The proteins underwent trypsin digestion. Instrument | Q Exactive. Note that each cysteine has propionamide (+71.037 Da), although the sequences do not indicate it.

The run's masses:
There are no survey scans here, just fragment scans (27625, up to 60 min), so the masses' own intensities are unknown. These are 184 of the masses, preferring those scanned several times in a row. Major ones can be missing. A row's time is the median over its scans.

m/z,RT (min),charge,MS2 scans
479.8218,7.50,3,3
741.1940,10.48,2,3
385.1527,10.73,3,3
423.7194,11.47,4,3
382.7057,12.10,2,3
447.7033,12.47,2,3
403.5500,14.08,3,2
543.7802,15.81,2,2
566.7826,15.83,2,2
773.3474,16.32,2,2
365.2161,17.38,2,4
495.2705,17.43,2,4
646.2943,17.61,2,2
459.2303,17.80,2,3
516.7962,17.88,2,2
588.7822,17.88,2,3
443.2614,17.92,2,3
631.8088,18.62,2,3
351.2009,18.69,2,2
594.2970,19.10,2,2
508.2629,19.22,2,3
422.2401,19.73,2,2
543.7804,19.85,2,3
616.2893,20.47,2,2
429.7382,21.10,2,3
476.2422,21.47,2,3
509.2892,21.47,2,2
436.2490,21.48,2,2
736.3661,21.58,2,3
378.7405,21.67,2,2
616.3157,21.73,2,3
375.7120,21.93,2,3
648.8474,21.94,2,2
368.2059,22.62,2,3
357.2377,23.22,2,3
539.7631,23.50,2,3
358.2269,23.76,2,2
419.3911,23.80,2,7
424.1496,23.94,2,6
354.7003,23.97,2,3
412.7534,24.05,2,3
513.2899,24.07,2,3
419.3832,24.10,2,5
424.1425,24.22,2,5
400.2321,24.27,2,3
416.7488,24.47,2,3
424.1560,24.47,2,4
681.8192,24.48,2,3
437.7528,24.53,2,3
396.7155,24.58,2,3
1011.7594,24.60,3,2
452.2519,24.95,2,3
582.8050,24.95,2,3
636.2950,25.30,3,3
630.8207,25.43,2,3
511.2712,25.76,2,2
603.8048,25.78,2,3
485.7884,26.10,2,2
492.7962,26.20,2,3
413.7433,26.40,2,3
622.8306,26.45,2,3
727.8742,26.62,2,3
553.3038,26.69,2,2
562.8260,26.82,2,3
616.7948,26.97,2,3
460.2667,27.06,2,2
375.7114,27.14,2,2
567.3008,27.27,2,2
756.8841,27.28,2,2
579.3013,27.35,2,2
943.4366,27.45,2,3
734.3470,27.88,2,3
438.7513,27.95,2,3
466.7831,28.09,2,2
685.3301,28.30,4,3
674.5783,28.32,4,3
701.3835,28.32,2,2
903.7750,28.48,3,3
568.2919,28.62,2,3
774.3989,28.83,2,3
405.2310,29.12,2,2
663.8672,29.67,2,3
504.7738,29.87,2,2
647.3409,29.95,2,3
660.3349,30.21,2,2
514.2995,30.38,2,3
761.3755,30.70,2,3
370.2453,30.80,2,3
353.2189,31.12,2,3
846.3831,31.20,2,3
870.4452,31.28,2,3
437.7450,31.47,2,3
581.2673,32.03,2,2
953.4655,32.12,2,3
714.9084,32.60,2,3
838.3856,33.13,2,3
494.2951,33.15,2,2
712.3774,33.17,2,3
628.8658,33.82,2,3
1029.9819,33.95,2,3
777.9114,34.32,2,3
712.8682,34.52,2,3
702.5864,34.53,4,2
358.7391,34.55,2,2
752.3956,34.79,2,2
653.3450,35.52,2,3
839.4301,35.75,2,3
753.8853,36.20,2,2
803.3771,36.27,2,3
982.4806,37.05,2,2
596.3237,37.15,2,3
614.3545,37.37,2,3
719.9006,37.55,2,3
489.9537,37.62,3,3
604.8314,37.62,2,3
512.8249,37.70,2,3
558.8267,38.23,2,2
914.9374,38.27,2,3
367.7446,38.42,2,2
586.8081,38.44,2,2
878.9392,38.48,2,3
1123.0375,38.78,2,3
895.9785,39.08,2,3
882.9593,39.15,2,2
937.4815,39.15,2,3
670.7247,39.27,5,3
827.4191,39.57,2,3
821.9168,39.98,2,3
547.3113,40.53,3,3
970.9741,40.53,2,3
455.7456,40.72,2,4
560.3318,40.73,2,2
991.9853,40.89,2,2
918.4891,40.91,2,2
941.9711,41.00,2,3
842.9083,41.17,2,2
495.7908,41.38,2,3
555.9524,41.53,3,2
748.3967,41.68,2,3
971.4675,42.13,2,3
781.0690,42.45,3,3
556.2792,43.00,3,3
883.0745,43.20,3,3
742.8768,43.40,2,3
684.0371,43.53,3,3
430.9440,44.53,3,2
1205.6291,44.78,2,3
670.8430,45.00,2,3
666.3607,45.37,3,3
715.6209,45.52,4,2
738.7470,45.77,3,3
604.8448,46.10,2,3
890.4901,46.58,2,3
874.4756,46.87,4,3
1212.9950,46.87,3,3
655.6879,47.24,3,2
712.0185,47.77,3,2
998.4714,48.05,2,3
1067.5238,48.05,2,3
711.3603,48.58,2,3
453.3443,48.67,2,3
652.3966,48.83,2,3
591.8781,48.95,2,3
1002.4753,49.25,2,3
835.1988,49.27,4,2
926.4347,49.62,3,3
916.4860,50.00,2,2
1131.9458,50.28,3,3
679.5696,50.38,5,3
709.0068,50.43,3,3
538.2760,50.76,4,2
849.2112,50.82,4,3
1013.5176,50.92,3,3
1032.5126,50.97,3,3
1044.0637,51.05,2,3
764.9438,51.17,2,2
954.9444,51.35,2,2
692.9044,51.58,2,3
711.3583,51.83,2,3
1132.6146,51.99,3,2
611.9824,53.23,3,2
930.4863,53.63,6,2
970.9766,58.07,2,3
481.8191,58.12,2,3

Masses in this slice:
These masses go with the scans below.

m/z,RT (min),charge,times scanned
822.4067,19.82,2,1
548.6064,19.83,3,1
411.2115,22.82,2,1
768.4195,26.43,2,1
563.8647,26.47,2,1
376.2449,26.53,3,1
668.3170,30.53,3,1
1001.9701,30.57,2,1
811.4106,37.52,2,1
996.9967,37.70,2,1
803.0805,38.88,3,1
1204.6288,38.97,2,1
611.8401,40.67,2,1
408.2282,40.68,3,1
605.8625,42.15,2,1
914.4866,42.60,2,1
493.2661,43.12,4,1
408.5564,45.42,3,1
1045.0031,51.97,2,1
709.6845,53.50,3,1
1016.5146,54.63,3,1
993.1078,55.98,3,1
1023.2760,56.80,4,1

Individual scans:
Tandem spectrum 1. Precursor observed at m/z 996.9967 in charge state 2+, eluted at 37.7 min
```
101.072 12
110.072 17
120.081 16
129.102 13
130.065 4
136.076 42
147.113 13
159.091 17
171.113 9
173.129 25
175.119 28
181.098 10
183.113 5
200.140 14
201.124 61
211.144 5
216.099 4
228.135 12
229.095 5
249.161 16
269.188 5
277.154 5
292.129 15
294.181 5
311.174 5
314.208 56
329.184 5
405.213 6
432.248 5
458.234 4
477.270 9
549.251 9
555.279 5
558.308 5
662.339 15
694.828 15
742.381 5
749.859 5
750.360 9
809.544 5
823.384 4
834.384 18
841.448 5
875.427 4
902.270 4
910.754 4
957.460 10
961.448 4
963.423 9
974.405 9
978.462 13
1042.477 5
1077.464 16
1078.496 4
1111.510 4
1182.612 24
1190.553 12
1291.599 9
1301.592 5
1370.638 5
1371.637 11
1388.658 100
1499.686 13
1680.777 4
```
Identified fragments:
y_1	147.113
y_5	549.251
y_6	662.339
y_8	834.384
y_9	963.423
y_10	1077.464
y_11	1190.553
y_12	1291.599
y_13	1388.658
y_13^2	694.828
b_2	201.124
b_3	314.208
b_4	477.270
y_1-H2O	129.102
y_2-H2O	200.140
y_3-H2O	329.184
y_13-H2O	1370.638
y_13-NH3	1371.637
y_14-NH3	1499.686
y_14-H2O^2	749.859
b_2-H2O	183.113
a_2	173.129
LN internal	228.135
IY-CO internal	249.161
IY internal	277.154
YQ internal	292.129
IYQ internal	405.213
PTLNE internal	555.279
imm(Q)	101.072
imm(Y)	136.076
y_14-H2O^2 iso1	750.360
Best hit: SLIYQPTLNEGDLSDEAK (confidence 99%)

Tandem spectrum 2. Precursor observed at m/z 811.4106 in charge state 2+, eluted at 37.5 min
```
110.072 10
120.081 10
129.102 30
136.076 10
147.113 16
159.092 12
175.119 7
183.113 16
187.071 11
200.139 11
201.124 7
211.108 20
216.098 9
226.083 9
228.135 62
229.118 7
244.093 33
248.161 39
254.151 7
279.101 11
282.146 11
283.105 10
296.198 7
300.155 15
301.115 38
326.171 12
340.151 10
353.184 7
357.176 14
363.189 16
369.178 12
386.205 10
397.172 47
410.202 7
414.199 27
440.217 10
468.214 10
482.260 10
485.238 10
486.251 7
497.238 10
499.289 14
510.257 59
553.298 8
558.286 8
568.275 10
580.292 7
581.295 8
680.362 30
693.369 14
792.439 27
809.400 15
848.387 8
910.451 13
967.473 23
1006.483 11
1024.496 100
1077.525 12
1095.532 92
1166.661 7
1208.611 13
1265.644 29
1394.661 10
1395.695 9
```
Identified fragments:
y_1	147.113
y_2	248.161
y_3	363.189
y_4	510.257
y_6	680.362
y_7	809.400
y_8	910.451
y_9	967.473
y_10	1024.496
y_11	1095.532
y_12	1208.611
y_13	1265.644
b_2	228.135
b_3	357.176
b_4	414.199
y_1-H2O	129.102
y_10-H2O	1006.483
y_11-H2O	1077.525
b_2-NH3	211.108
b_3-NH3	340.151
b_4-NH3	397.172
b_6-NH3	581.295
a_2	200.139
a_4	386.205
EG internal	187.071
GGT internal	216.098
NE-H2O internal	226.083
NE internal	244.093
EGL-H2O internal	282.146
NEG-H2O internal	283.105
EGL internal	300.155
NEG internal	301.115
imm(F)	120.081
Best hit: LNEGLAGGTEGIFDTK (confidence 50%); alternatively INEGLAGGTEGIFDTK (confidence 50%)
These differ only by I and L, which have the same mass.

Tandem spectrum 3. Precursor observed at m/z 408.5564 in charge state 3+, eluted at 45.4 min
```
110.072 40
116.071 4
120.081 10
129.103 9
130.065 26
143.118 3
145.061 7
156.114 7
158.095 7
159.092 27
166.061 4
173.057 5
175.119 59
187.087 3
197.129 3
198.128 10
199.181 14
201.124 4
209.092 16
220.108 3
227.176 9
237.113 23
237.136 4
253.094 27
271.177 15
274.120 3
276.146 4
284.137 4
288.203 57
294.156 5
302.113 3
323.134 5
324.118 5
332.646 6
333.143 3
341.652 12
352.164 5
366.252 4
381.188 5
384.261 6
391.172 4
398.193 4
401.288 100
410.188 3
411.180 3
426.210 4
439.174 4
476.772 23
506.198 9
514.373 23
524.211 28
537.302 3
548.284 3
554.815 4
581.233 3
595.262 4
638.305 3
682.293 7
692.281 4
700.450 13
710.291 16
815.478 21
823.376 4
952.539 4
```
Identified fragments:
y_1	175.119
y_2	288.203
y_3	401.288
y_4	514.373
y_5	700.450
y_6	815.478
y_7	952.539
y_7^2	476.772
y_9^2	554.815
b_2	173.057
b_5	524.211
b_6	710.291
b_7	823.376
y_1-NH3	158.095
y_2-NH3	271.177
y_3-NH3	384.261
b_4-H2O	391.172
b_5-H2O	506.198
b_6-H2O	692.281
a_2	145.061
a_6	682.293
LL-CO internal	199.181
LL internal	227.176
VH internal	237.136
HD internal	253.094
DW-CO internal	274.120
GVH internal	294.156
DW internal	302.113
VHD internal	352.164
HDW internal	439.174
imm(H)	110.072
imm(W)	159.092
Best hit: N[+0.9840]GVHDWLLLR (confidence 99%)

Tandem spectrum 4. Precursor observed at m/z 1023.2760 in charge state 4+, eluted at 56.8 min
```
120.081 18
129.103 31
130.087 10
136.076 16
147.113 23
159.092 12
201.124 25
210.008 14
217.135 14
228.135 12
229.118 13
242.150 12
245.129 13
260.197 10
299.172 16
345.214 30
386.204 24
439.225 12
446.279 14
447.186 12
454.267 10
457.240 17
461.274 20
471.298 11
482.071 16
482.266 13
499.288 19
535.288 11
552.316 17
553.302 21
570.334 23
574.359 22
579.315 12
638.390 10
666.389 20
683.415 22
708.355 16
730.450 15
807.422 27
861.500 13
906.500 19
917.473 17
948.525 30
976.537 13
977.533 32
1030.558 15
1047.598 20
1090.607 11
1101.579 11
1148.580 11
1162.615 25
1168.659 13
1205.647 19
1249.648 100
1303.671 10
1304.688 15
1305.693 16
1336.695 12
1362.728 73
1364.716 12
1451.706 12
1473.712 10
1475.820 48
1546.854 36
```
Identified fragments:
y_1	147.113
y_2	260.197
y_3	446.279
y_7	917.473
y_8	1030.558
y_12	1473.712
b_12	1168.659
y_1-H2O	129.103
y_1-NH3	130.087
y_25-H2O^2	1451.706
imm(F)	120.081
imm(Y)	136.076
imm(W)	159.092
Best hit: VKPLTGTAADTIMLQPFPAYDAALEDEQALNDLEWIK via the M+2 peak (confidence 60%)

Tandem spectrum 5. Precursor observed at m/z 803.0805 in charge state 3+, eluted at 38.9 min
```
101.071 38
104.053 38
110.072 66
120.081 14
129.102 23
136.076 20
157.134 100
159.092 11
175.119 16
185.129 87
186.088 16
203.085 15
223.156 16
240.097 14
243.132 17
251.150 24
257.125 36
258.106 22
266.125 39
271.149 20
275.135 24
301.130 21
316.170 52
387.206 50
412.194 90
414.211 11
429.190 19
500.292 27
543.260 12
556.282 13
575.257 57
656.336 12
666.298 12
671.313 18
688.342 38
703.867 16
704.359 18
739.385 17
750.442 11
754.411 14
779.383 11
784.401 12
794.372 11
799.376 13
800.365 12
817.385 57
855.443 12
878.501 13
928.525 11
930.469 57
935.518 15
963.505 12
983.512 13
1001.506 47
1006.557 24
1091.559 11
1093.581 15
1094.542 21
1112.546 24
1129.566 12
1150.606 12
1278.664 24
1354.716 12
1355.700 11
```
Identified fragments:
y_2	275.135
y_3	412.194
y_4	575.257
y_5	688.342
y_6	817.385
y_7	930.469
y_8	1001.506
y_9	1129.566
b_2	185.129
b_3	316.170
b_4	387.206
b_5	500.292
b_8	878.501
b_9	935.518
b_10	1006.557
b_11	1093.581
b_12	1150.606
b_13	1278.664
b_14^2	703.867
b_15^2	739.385
y_2-H2O	257.125
y_2-NH3	258.106
y_5-NH3	671.313
y_6-H2O	799.376
y_6-NH3	800.365
y_9-NH3	1112.546
y_9-H2O^2	556.282
a_2	157.134
QG internal	186.088
MA internal	203.085
IH-CO internal	223.156
LE internal	243.132
IH internal	251.150
HQ internal	266.125
YH internal	301.130
YHQ internal	429.190
EIYH internal	543.260
imm(Q)	101.071
imm(M)	104.053
imm(H)	110.072
imm(Y)	136.076
Best hit: ALMAIIHQGASGQQALEIYHQQ (confidence 50%); alternatively ALMAIIHQGASGQQALELYHQQ (confidence 50%)
These differ only by I and L, which have the same mass.

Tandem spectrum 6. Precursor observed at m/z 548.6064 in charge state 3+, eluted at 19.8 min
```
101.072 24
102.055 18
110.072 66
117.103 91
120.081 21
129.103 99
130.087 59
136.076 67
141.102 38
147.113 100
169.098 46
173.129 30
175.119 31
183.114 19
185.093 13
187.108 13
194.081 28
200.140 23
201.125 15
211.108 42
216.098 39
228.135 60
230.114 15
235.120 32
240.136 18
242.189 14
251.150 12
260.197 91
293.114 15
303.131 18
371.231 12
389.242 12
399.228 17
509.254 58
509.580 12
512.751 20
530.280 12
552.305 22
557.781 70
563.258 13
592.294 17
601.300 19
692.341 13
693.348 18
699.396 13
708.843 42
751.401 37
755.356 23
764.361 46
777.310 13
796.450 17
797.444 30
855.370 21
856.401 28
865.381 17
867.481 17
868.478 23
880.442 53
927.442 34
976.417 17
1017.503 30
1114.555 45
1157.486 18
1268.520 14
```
Identified fragments:
y_1	147.113
y_2	260.197
y_3	389.242
y_4	552.305
y_6	751.401
y_7	880.442
y_8	1017.503
y_8^2	509.254
y_9	1114.555
y_9^2	557.781
y_10^2	601.300
y_12^2	708.843
b_2	228.135
y_1-H2O	129.103
y_1-NH3	130.087
y_2-H2O	242.189
y_3-H2O	371.231
y_10-H2O^2	592.294
b_2-NH3	211.108
a_2	200.140
SP internal	185.093
TN internal	216.098
QT internal	230.114
PH internal	235.120
YE internal	293.114
TNS internal	303.131
PHEAQ internal	563.258
imm(Q)	101.072
imm(E)	102.055
imm(H)	110.072
imm(Y)	136.076
Best hit: VQTNSPHEAQYEIK (confidence 50%); alternatively VQTNSPHEAQYELK (confidence 50%)
These differ only by I and L, which have the same mass.

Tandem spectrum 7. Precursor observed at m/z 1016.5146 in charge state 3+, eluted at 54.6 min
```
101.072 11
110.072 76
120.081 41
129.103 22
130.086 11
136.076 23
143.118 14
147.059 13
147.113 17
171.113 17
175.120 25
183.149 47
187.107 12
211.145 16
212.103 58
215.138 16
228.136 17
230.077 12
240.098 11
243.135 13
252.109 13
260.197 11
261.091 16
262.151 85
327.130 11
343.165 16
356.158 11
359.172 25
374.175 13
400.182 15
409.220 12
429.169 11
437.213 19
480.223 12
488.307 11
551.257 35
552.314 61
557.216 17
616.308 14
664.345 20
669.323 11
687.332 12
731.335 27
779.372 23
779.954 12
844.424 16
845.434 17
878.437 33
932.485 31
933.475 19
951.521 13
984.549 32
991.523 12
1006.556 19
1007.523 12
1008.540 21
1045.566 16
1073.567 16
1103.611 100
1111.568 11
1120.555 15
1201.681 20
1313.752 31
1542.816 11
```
Identified fragments:
y_1	147.113
y_2	260.197
y_4	488.307
y_9	1006.556
y_10	1103.611
y_10^2	552.314
y_12	1313.752
y_15	1542.816
b_7	687.332
y_1-H2O	129.103
y_1-NH3	130.086
b_2-H2O	212.103
b_4-NH3	429.169
b_6-NH3	557.216
b_7-H2O	669.323
a_1	101.072
GLG internal	228.136
GGD internal	230.077
GGDP internal	327.130
IGGD internal	343.165
PGSN internal	356.158
PGSNFI internal	616.308
imm(F)	120.081
Best hit: QTTDAGLGQSTCVGIGGDPIPGSNFIDILK via the M+2 peak (confidence 90%)

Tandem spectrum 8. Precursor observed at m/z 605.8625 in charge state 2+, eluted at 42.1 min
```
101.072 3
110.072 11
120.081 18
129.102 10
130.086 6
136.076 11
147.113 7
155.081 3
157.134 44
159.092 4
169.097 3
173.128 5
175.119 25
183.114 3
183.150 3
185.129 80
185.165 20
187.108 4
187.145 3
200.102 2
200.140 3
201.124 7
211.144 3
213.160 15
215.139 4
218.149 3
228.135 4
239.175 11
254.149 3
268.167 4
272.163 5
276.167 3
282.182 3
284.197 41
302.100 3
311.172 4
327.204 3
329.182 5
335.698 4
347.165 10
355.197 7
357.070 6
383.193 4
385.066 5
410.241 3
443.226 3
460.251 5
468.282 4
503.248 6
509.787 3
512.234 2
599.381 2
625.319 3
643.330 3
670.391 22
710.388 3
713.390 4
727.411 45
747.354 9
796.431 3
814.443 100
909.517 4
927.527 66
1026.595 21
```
Identified fragments:
y_1	175.119
y_3	347.165
y_4	460.251
y_6	670.391
y_6^2	335.698
y_7	727.411
y_8	814.443
y_9	927.527
y_10	1026.595
b_2	185.129
b_3	284.197
y_4-NH3	443.226
y_7-NH3	710.388
y_8-H2O	796.431
y_9-H2O	909.517
a_2	157.134
GP internal	155.081
LS-CO internal	173.128
LS-H2O internal	183.114
PL-CO internal	183.150
LV-CO internal	185.165
LS internal	201.124
PL internal	211.144
LV internal	213.160
GPL internal	268.167
LSGP internal	355.197
Best hit: ALVLSGPLLGDR (confidence 99%)

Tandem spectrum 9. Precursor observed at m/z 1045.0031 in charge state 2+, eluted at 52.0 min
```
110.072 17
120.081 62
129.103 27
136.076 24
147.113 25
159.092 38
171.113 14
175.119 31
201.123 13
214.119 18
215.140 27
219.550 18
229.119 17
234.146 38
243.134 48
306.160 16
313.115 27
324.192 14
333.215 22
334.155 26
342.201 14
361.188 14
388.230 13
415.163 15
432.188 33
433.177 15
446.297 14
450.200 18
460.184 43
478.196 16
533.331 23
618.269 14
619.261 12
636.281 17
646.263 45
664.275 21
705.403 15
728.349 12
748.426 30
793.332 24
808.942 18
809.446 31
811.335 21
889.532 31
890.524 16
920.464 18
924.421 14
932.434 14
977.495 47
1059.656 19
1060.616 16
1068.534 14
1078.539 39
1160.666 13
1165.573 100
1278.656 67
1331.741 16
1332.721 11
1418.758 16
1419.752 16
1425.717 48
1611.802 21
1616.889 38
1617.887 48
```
Identified fragments:
y_1	147.113
y_2	234.146
y_3	333.215
y_4	446.297
y_5	533.331
y_7	748.426
y_9	920.464
y_10	977.495
y_11	1078.539
y_12	1165.573
y_13	1278.656
y_14	1425.717
y_15	1611.802
b_5	478.196
b_6	664.275
b_7	811.335
b_8	924.421
y_1-H2O	129.103
b_4-H2O	313.115
b_5-H2O	460.184
b_6-H2O	646.263
b_7-H2O	793.332
a_5	450.200
a_6	636.281
LS internal	201.123
FW-CO internal	306.160
FW internal	334.155
imm(F)	120.081
imm(W)	159.092
Best hit: EGSGFWFLSTGGDSQSLVSK (confidence 99%)
Likely also present: ELVEPTSGNTGIALAFVAAAR/2 at m/z 1044.06, with y_1 175.119, b_2 243.134, b_3 342.201, y_4 388.230, y_7 705.403, y_9 889.532, y_14 1331.741

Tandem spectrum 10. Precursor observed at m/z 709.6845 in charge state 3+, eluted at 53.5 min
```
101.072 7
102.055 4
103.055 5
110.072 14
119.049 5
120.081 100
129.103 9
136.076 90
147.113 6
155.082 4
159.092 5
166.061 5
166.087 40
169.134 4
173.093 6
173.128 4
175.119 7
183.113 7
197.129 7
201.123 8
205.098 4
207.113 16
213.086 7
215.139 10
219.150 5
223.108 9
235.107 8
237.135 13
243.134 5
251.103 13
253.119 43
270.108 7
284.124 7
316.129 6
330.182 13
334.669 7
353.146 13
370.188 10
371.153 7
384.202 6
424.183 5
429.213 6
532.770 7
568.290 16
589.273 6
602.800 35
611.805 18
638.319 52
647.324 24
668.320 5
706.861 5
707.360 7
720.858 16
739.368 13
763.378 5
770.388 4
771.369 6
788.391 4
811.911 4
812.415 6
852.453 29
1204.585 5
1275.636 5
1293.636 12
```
Identified fragments:
y_1	166.087
y_2	253.119
b_2	237.135
b_3	384.202
b_5^2	334.669
b_6	739.368
b_6^2	370.188
b_7	852.453
b_9^2	532.770
b_10^2	568.290
b_11^2	611.805
b_12	1293.636
b_12^2	647.324
b_13^2	720.858
b_14^2	770.388
y_2-H2O	235.107
b_11-H2O	1204.585
b_11-H2O^2	602.800
b_12-H2O	1275.636
b_12-H2O^2	638.319
b_15-H2O^2	811.911
TA-H2O internal	155.082
TA internal	173.093
VT-CO internal	173.128
VT-H2O internal	183.113
VT internal	201.123
PD internal	213.086
YS-CO internal	223.108
YS internal	251.103
PDA internal	284.124
imm(H)	110.072
imm(F)	120.081
imm(Y)	136.076
b_15-H2O^2 iso1	812.415
Best hit: VHFFHALPDASAFVTAYSF (confidence 99%)

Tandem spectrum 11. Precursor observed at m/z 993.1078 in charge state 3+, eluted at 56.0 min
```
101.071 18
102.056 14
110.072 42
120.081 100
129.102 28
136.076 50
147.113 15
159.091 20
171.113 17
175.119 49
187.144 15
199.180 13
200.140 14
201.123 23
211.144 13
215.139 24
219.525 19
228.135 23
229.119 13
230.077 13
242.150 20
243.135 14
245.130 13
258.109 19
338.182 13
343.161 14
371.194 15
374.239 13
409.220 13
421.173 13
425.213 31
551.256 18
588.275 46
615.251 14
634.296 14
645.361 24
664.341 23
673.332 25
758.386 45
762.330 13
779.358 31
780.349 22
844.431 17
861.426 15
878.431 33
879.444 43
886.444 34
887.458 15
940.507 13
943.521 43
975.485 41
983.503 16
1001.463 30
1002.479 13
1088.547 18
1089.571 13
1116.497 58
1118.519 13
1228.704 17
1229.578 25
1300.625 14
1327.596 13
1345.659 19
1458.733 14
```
Identified fragments:
y_1	175.119
y_2	338.182
y_3	425.213
y_4	588.275
y_6	758.386
y_7	886.444
y_8	1001.463
y_9	1116.497
y_10	1229.578
y_11	1300.625
b_6-NH3	615.251
DNL internal	343.161
TGFD internal	421.173
imm(Q)	101.071
imm(F)	120.081
imm(Y)	136.076
Best hit: MGTDNLFQTGFDFSDALDDQGIYSYR via the M+1 peak (confidence 85%)

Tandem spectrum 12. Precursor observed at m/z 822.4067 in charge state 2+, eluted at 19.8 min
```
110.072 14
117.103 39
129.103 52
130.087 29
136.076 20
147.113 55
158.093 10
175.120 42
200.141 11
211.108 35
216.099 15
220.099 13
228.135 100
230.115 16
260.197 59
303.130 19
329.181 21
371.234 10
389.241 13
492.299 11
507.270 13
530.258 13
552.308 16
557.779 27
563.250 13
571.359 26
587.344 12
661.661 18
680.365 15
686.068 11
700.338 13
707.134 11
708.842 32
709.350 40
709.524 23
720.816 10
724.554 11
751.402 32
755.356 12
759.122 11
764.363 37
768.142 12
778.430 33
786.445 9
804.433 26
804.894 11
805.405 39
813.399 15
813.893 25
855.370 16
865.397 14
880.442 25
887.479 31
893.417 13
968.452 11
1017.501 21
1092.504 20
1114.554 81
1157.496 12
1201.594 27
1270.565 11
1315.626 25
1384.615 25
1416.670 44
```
Identified fragments:
y_1	147.113
y_2	260.197
y_3	389.241
y_4	552.308
y_5	680.365
y_6	751.402
y_7	880.442
y_8	1017.501
y_9	1114.554
y_9^2	557.779
y_10	1201.594
y_11	1315.626
y_12	1416.670
y_12^2	708.842
b_2	228.135
b_3	329.181
b_5	530.258
b_7	764.363
b_8	893.417
b_10	1092.504
b_12	1384.615
y_1-H2O	129.103
y_1-NH3	130.087
y_3-H2O	371.234
y_12-NH3^2	700.338
b_2-NH3	211.108
a_2	200.141
precursor-H2O^2	813.399
precursor-NH3^2	813.893
TN internal	216.099
QT internal	230.115
TNS internal	303.130
imm(H)	110.072
imm(Y)	136.076
y_12^2 iso1	709.350
Best hit: VQTNSPHEAQYEIK (confidence 50%); alternatively VQTNSPHEAQYELK (confidence 50%)
These differ only by I and L, which have the same mass.

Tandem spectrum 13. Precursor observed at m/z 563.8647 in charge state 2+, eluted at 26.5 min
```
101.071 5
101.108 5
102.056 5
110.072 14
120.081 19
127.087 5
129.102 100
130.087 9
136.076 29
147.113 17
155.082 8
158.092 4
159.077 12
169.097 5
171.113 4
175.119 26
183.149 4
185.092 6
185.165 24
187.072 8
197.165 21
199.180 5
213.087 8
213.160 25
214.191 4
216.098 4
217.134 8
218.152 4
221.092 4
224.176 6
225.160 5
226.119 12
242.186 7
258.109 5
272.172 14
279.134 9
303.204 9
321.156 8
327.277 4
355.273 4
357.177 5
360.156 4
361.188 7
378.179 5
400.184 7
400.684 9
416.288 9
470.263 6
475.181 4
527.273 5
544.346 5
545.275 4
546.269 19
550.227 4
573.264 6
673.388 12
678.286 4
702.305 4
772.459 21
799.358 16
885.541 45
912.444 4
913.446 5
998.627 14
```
Identified fragments:
y_1	147.113
y_3	303.204
y_4	416.288
y_5	544.346
y_6	673.388
y_7	772.459
y_8	885.541
y_9	998.627
b_2	242.186
b_3	355.273
y_1-H2O	129.102
y_1-NH3	130.087
b_2-H2O	224.176
b_2-NH3	225.160
a_1	101.108
a_2	214.191
a_3	327.277
VEQ internal	357.177
IVEQ internal	470.263
imm(Q)	101.071
imm(E)	102.056
Best hit: KIIVEQLGVK (confidence 99%)
Likely also present: IVLPEGDEPR/2 at m/z 562.80, with y_1 175.119, b_2 213.160, y_2 272.172, y_5 573.264, y_6 702.305, y_7 799.358, y_8 912.444

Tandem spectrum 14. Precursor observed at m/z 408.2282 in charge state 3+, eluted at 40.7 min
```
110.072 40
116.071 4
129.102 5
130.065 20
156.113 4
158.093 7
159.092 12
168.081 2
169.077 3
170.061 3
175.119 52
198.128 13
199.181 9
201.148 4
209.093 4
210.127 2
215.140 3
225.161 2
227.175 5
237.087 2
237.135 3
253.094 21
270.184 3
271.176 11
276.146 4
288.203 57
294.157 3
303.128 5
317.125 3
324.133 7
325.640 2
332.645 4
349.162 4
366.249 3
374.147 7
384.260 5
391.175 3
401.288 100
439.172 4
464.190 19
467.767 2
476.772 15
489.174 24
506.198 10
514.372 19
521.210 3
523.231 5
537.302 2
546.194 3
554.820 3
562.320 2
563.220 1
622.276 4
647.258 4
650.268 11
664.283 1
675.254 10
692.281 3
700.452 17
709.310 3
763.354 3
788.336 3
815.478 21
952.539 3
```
Against scan 3, this peptide measures about 0.98 Da lighter. Recurring here: scan 3's y_2, y_3, y_4, y_5, y_6, y_7, y_7^2 and y_9^2. Moved by the same mass: that scan's b_5 to 523.231, b_6 to 709.310.
Identified fragments:
y_1	175.119
y_2	288.203
y_3	401.288
y_3^2	201.148
y_4	514.372
y_5	700.452
y_6	815.478
y_7	952.539
y_7^2	476.772
y_9^2	554.820
b_5	523.231
b_6	709.310
y_1-NH3	158.093
y_2-NH3	271.176
y_3-NH3	384.260
y_7-H2O^2	467.767
b_4-NH3	391.175
b_5-NH3	506.198
b_6-NH3	692.281
LL-CO internal	199.181
LL internal	227.175
VH internal	237.135
HD internal	253.094
GVH internal	294.157
HDW internal	439.172
imm(H)	110.072
imm(W)	159.092
Best hit: NGVHDWLLLR (confidence 99%)

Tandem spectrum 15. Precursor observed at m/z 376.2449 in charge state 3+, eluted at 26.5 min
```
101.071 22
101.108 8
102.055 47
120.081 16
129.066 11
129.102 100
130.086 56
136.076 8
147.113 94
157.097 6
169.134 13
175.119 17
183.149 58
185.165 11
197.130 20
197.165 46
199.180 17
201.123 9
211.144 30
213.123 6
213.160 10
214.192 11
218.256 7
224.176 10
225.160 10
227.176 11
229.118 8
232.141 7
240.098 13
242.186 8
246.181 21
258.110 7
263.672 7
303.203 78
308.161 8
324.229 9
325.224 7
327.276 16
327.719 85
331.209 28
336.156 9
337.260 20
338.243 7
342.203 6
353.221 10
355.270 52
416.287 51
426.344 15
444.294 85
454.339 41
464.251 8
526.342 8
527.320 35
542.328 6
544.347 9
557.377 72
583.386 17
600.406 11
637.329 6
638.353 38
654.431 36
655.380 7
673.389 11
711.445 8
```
The same neutral mass as scan 13, at another charge and at about the same time. The peaks in common include that scan's b_2, b_3, y_1, y_3, y_4, y_5 and y_6.
Identified fragments:
y_1	147.113
y_2	246.181
y_3	303.203
y_4	416.287
y_5	544.347
y_6	673.389
b_2	242.186
b_3	355.270
b_4	454.339
b_5	583.386
b_6	711.445
y_1-H2O	129.102
y_1-NH3	130.086
y_5-NH3	527.320
y_6-H2O	655.380
b_2-H2O	224.176
b_2-NH3	225.160
b_3-H2O	337.260
b_3-NH3	338.243
b_3-H2O^2	169.134
a_1	101.108
a_2	214.192
a_3	327.276
a_4	426.344
IVE internal	342.203
imm(Q)	101.071
imm(E)	102.055
Best hit: KIIVEQLGVK (confidence 99%)

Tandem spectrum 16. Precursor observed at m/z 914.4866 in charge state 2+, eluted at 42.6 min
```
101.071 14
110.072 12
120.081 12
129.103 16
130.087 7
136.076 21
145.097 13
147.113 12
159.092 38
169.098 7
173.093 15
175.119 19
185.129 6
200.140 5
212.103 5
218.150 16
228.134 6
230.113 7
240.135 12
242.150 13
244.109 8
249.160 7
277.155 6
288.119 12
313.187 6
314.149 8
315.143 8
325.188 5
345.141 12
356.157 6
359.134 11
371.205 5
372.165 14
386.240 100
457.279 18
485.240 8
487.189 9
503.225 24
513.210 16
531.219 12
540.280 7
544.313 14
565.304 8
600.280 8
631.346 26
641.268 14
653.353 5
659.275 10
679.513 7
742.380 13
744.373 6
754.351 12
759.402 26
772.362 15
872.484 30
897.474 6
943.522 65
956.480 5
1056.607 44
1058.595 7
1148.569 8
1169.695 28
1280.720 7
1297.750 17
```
Identified fragments:
y_1	147.113
y_2	218.150
y_4	386.240
y_5	457.279
y_6	544.313
y_7	631.346
y_8	759.402
y_9	872.484
y_10	943.522
y_11	1056.607
y_12	1169.695
y_13	1297.750
b_2	173.093
b_3	288.119
b_4	345.141
b_5	531.219
b_6	659.275
b_7	772.362
b_9	956.480
y_1-H2O	129.103
y_1-NH3	130.087
y_2-H2O	200.140
y_8-NH3	742.380
y_13-NH3	1280.720
b_5-H2O	513.210
b_6-H2O	641.268
b_7-H2O	754.351
a_2	145.097
a_5	503.225
a_7	744.373
AP internal	169.098
IA internal	185.129
APA internal	240.135
QL internal	242.150
GW internal	244.109
AIQ internal	313.187
WQ internal	315.143
DGW internal	359.134
GWQ internal	372.165
imm(Q)	101.071
imm(W)	159.092
Best hit: TADGWQLIAIQSSAPAAK (confidence 99%)

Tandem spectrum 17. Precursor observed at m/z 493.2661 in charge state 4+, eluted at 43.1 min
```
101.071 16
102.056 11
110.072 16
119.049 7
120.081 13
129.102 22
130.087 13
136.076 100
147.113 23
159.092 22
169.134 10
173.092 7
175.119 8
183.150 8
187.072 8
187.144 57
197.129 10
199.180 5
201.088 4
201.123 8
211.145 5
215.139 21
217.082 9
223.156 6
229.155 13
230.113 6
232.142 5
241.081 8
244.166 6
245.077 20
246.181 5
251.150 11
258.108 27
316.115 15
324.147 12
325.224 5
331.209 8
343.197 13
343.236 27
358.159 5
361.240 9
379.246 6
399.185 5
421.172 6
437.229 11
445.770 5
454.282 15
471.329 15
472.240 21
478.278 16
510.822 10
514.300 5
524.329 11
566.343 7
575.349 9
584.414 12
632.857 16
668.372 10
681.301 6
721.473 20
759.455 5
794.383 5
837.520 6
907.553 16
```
Identified fragments:
y_1	147.113
y_2	246.181
y_3	343.236
y_4	471.329
y_5	584.414
y_6	721.473
y_6^2	361.240
y_7	907.553
y_7^2	454.282
y_8^2	510.822
y_9^2	575.349
y_10^2	632.857
y_11^2	668.372
b_2	215.139
b_3	343.197
b_4	472.240
y_1-H2O	129.102
y_1-NH3	130.087
y_2-NH3	229.155
y_3-H2O	325.224
y_7-NH3^2	445.770
y_9-H2O^2	566.343
b_2-H2O	197.129
a_2	187.144
AD internal	187.072
DE-CO internal	217.082
HI-CO internal	223.156
QE-CO internal	230.113
DE internal	245.077
HI internal	251.150
QE internal	258.108
ADE internal	316.115
WH internal	324.147
DEI internal	358.159
HIK internal	379.246
QEY internal	421.172
IWH internal	437.229
imm(Q)	101.071
imm(E)	102.056
imm(H)	110.072
imm(Y)	136.076
imm(W)	159.092
Best hit: TIQEYADEIWHIKPVK (confidence 99%)

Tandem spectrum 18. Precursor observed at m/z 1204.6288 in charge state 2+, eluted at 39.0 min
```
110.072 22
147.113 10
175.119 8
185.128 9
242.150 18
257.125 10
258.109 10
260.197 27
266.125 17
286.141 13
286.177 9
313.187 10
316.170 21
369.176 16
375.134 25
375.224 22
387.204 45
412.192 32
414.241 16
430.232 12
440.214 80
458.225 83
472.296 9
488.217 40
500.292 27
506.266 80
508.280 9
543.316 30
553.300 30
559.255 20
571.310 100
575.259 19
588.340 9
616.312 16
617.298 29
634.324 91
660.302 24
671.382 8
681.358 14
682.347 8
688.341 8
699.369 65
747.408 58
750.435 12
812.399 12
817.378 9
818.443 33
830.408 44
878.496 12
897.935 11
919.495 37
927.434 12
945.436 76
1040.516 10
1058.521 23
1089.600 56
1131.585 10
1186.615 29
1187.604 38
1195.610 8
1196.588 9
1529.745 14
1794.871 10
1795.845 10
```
Identified fragments:
y_3	412.192
y_4	575.259
y_5	688.341
y_6	817.378
y_14	1529.745
y_16	1794.871
y_16^2	897.935
b_2	185.128
b_3	316.170
b_4	387.204
b_5	500.292
b_7	750.435
b_8	878.496
y_2-H2O	257.125
y_2-NH3	258.109
b_20-NH3^2	1058.521
a_5	472.296
precursor-NH3^2	1195.610
imm(H)	110.072
Best hit: ALMAIIHQGASGQQALEIYHQQ via the M+1 peak (confidence 45%); alternatively ALMAIIHQGASGQQALELYHQQ via the M+1 peak (confidence 45%)
These differ only by I and L, which have the same mass.

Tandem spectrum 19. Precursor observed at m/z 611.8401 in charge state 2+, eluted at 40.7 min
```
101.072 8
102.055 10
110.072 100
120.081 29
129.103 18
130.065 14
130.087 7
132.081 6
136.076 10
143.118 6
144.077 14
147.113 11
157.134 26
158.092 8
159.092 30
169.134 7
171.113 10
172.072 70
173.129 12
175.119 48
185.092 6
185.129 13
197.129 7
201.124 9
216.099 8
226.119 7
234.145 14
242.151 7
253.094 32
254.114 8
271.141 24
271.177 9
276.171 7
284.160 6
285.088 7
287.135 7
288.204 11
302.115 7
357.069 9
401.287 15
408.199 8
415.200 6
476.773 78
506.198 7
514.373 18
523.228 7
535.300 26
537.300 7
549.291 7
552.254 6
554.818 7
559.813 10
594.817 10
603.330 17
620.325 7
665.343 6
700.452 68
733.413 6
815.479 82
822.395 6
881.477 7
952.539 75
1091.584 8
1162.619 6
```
The same neutral mass as scan 14, in a different charge state and at about the same time. Shared peaks include that scan's y_2, y_3, y_4, y_5, y_6, y_7, y_7^2 and y_9^2.
Identified fragments:
y_1	175.119
y_2	288.204
y_3	401.287
y_4	514.373
y_5	700.452
y_6	815.479
y_7	952.539
y_7^2	476.773
y_9^2	554.818
b_2	172.072
b_3	271.141
b_4	408.199
b_5	523.228
b_7	822.395
y_1-NH3	158.092
y_2-NH3	271.177
b_3-NH3	254.114
b_5-NH3	506.198
a_2	144.077
precursor-NH3^2	603.330
HD internal	253.094
DW internal	302.115
DWL internal	415.200
HDWL internal	552.254
imm(H)	110.072
imm(W)	159.092
Best hit: NGVHDWLLLR (confidence 99%)

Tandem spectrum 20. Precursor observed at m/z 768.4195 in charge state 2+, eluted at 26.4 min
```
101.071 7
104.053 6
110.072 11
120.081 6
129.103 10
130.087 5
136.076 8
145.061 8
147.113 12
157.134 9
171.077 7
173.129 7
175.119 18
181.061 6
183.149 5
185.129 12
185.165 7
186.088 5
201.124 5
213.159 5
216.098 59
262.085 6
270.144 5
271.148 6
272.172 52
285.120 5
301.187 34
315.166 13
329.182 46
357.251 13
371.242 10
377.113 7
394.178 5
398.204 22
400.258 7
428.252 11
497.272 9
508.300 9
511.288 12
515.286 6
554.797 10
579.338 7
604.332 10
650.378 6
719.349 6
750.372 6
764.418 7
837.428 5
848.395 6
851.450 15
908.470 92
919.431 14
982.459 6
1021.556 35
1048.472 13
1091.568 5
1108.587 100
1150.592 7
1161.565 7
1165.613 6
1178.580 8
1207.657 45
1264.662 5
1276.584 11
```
Identified fragments:
y_1	175.119
y_2	272.172
y_3	371.242
y_4	508.300
y_5	579.338
y_6	650.378
y_7	764.418
y_8	851.450
y_9	908.470
y_10	1021.556
y_11	1108.587
y_11^2	554.797
y_12	1207.657
y_12^2	604.332
b_2	145.061
b_3	216.098
b_4	329.182
b_5	428.252
b_6	515.286
b_14	1264.662
y_11-NH3	1091.568
b_6-H2O	497.272
a_4	301.187
a_5	400.258
AI-CO internal	157.134
SI-CO internal	173.129
AI internal	185.129
IV-CO internal	185.165
NA internal	186.088
SI internal	201.124
IV internal	213.159
imm(H)	110.072
Best hit: SGAIVSIGSNAAHVPR (confidence 99%)

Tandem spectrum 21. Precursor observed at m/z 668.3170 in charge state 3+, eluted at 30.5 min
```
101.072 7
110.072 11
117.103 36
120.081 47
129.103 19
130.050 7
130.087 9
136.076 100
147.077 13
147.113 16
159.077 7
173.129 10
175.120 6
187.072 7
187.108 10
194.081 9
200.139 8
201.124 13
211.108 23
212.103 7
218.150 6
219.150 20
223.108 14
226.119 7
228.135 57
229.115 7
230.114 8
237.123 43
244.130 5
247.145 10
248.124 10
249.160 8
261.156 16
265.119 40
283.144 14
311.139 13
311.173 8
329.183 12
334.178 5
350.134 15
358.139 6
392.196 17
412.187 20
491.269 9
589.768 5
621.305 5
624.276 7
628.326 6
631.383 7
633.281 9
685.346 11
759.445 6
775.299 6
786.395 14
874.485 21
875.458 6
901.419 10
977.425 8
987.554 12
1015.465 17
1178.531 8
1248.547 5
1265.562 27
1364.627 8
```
Identified fragments:
y_1	147.113
y_2	261.156
y_3	392.196
y_4	491.269
y_5	628.326
y_6	685.346
y_7	786.395
y_8	901.419
y_9	1015.465
y_10	1178.531
y_10^2	589.768
y_11	1265.562
y_11^2	633.281
y_12	1364.627
b_2	228.135
b_3	329.183
y_1-H2O	129.103
y_1-NH3	130.087
y_2-NH3	244.130
y_11-H2O^2	624.276
b_2-NH3	211.108
b_3-H2O	311.173
b_5-H2O	621.305
a_2	200.139
TG internal	159.077
VS internal	187.108
QT-H2O internal	212.103
FV-CO internal	219.150
QT internal	230.114
TY-CO internal	237.123
FV internal	247.145
TY internal	265.119
YF-CO internal	283.144
YF internal	311.139
FVS internal	334.178
TYF internal	412.187
imm(Q)	101.072
imm(H)	110.072
imm(F)	120.081
imm(Y)	136.076
Best hit: VQTYFVSYNDTGHVMNK (confidence 99%)

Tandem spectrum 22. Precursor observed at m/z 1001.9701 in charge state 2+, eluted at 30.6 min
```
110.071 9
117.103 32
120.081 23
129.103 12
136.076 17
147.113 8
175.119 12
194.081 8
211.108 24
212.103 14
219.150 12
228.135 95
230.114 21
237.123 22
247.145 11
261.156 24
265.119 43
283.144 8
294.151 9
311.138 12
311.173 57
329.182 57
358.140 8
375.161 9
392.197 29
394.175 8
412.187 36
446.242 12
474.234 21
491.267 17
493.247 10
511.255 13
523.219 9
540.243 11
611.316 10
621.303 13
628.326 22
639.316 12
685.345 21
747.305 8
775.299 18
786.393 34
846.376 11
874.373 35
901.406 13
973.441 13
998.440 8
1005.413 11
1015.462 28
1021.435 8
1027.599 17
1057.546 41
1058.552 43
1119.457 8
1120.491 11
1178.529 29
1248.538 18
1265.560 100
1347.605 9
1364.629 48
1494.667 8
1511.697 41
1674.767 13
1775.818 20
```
Same neutral mass as scan 21, at another charge and at about the same time. Recurring here: that scan's y_4, y_5, y_6, y_7, y_9, y_10, y_11 and y_12.
Identified fragments:
y_1	147.113
y_2	261.156
y_3	392.197
y_4	491.267
y_5	628.326
y_6	685.345
y_7	786.393
y_9	1015.462
y_10	1178.529
y_11	1265.560
y_12	1364.629
y_13	1511.697
y_14	1674.767
y_15	1775.818
b_2	228.135
b_3	329.182
b_5	639.316
y_1-H2O	129.103
y_9-NH3	998.440
y_11-NH3	1248.538
y_12-NH3	1347.605
b_2-NH3	211.108
b_3-H2O	311.173
b_4-H2O	474.234
b_5-H2O	621.303
b_13-H2O	1494.667
a_5	611.316
QT-H2O internal	212.103
FV-CO internal	219.150
QT internal	230.114
TY-CO internal	237.123
FV internal	247.145
TY internal	265.119
YF-CO internal	283.144
YF internal	311.138
TYF-H2O internal	394.175
TYF internal	412.187
TYFV internal	511.255
QTYF internal	540.243
imm(H)	110.071
imm(F)	120.081
imm(Y)	136.076
Best hit: VQTYFVSYNDTGHVMNK (confidence 99%)

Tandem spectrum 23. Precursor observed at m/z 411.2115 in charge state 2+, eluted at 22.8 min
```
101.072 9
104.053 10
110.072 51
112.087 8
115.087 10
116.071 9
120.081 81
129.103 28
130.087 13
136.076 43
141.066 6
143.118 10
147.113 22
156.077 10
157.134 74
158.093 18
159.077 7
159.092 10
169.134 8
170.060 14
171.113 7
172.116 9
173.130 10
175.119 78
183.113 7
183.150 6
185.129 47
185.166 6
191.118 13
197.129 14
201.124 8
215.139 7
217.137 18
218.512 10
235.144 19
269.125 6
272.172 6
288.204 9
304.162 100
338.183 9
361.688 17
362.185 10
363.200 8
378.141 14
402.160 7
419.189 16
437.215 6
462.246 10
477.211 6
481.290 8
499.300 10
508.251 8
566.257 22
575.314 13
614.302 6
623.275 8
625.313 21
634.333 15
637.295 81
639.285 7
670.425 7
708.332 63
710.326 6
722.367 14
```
Identified fragments:
y_1	175.119
y_2	304.162
y_3	419.189
y_4	566.257
y_5	637.295
y_6	708.332
b_2	185.129
y_1-NH3	158.093
y_3-NH3	402.160
a_2	157.134
imm(R-NH3)	112.087
imm(F)	120.081
Best hit: LAAFDER (confidence 99%)

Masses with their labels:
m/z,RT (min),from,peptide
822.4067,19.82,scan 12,VQTNSPHEAQYEIK (I or L uncertain)
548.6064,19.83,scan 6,VQTNSPHEAQYEIK (I or L uncertain)
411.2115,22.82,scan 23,LAAFDER
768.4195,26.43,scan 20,SGAIVSIGSNAAHVPR
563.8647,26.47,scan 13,KIIVEQLGVK
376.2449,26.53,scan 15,KIIVEQLGVK
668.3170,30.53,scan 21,VQTYFVSYNDTGHVMNK
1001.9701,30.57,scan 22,VQTYFVSYNDTGHVMNK
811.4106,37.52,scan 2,LNEGLAGGTEGIFDTK (I or L uncertain)
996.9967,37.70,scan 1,SLIYQPTLNEGDLSDEAK
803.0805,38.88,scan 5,ALMAIIHQGASGQQALEIYHQQ (I or L uncertain)
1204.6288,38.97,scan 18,ALMAIIHQGASGQQALEIYHQQ via the M+1 peak (I or L uncertain)
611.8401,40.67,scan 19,NGVHDWLLLR
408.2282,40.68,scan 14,NGVHDWLLLR
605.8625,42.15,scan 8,ALVLSGPLLGDR
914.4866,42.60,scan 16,TADGWQLIAIQSSAPAAK
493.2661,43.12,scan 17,TIQEYADEIWHIKPVK
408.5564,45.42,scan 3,N[+0.9840]GVHDWLLLR
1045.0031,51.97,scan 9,EGSGFWFLSTGGDSQSLVSK
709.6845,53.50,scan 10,VHFFHALPDASAFVTAYSF
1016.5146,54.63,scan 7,QTTDAGLGQSTCVGIGGDPIPGSNFIDILK via the M+2 peak
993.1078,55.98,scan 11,MGTDNLFQTGFDFSDALDDQGIYSYR via the M+1 peak
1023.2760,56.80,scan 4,VKPLTGTAADTIMLQPFPAYDAALEDEQALNDLEWIK via the M+2 peak (uncertain)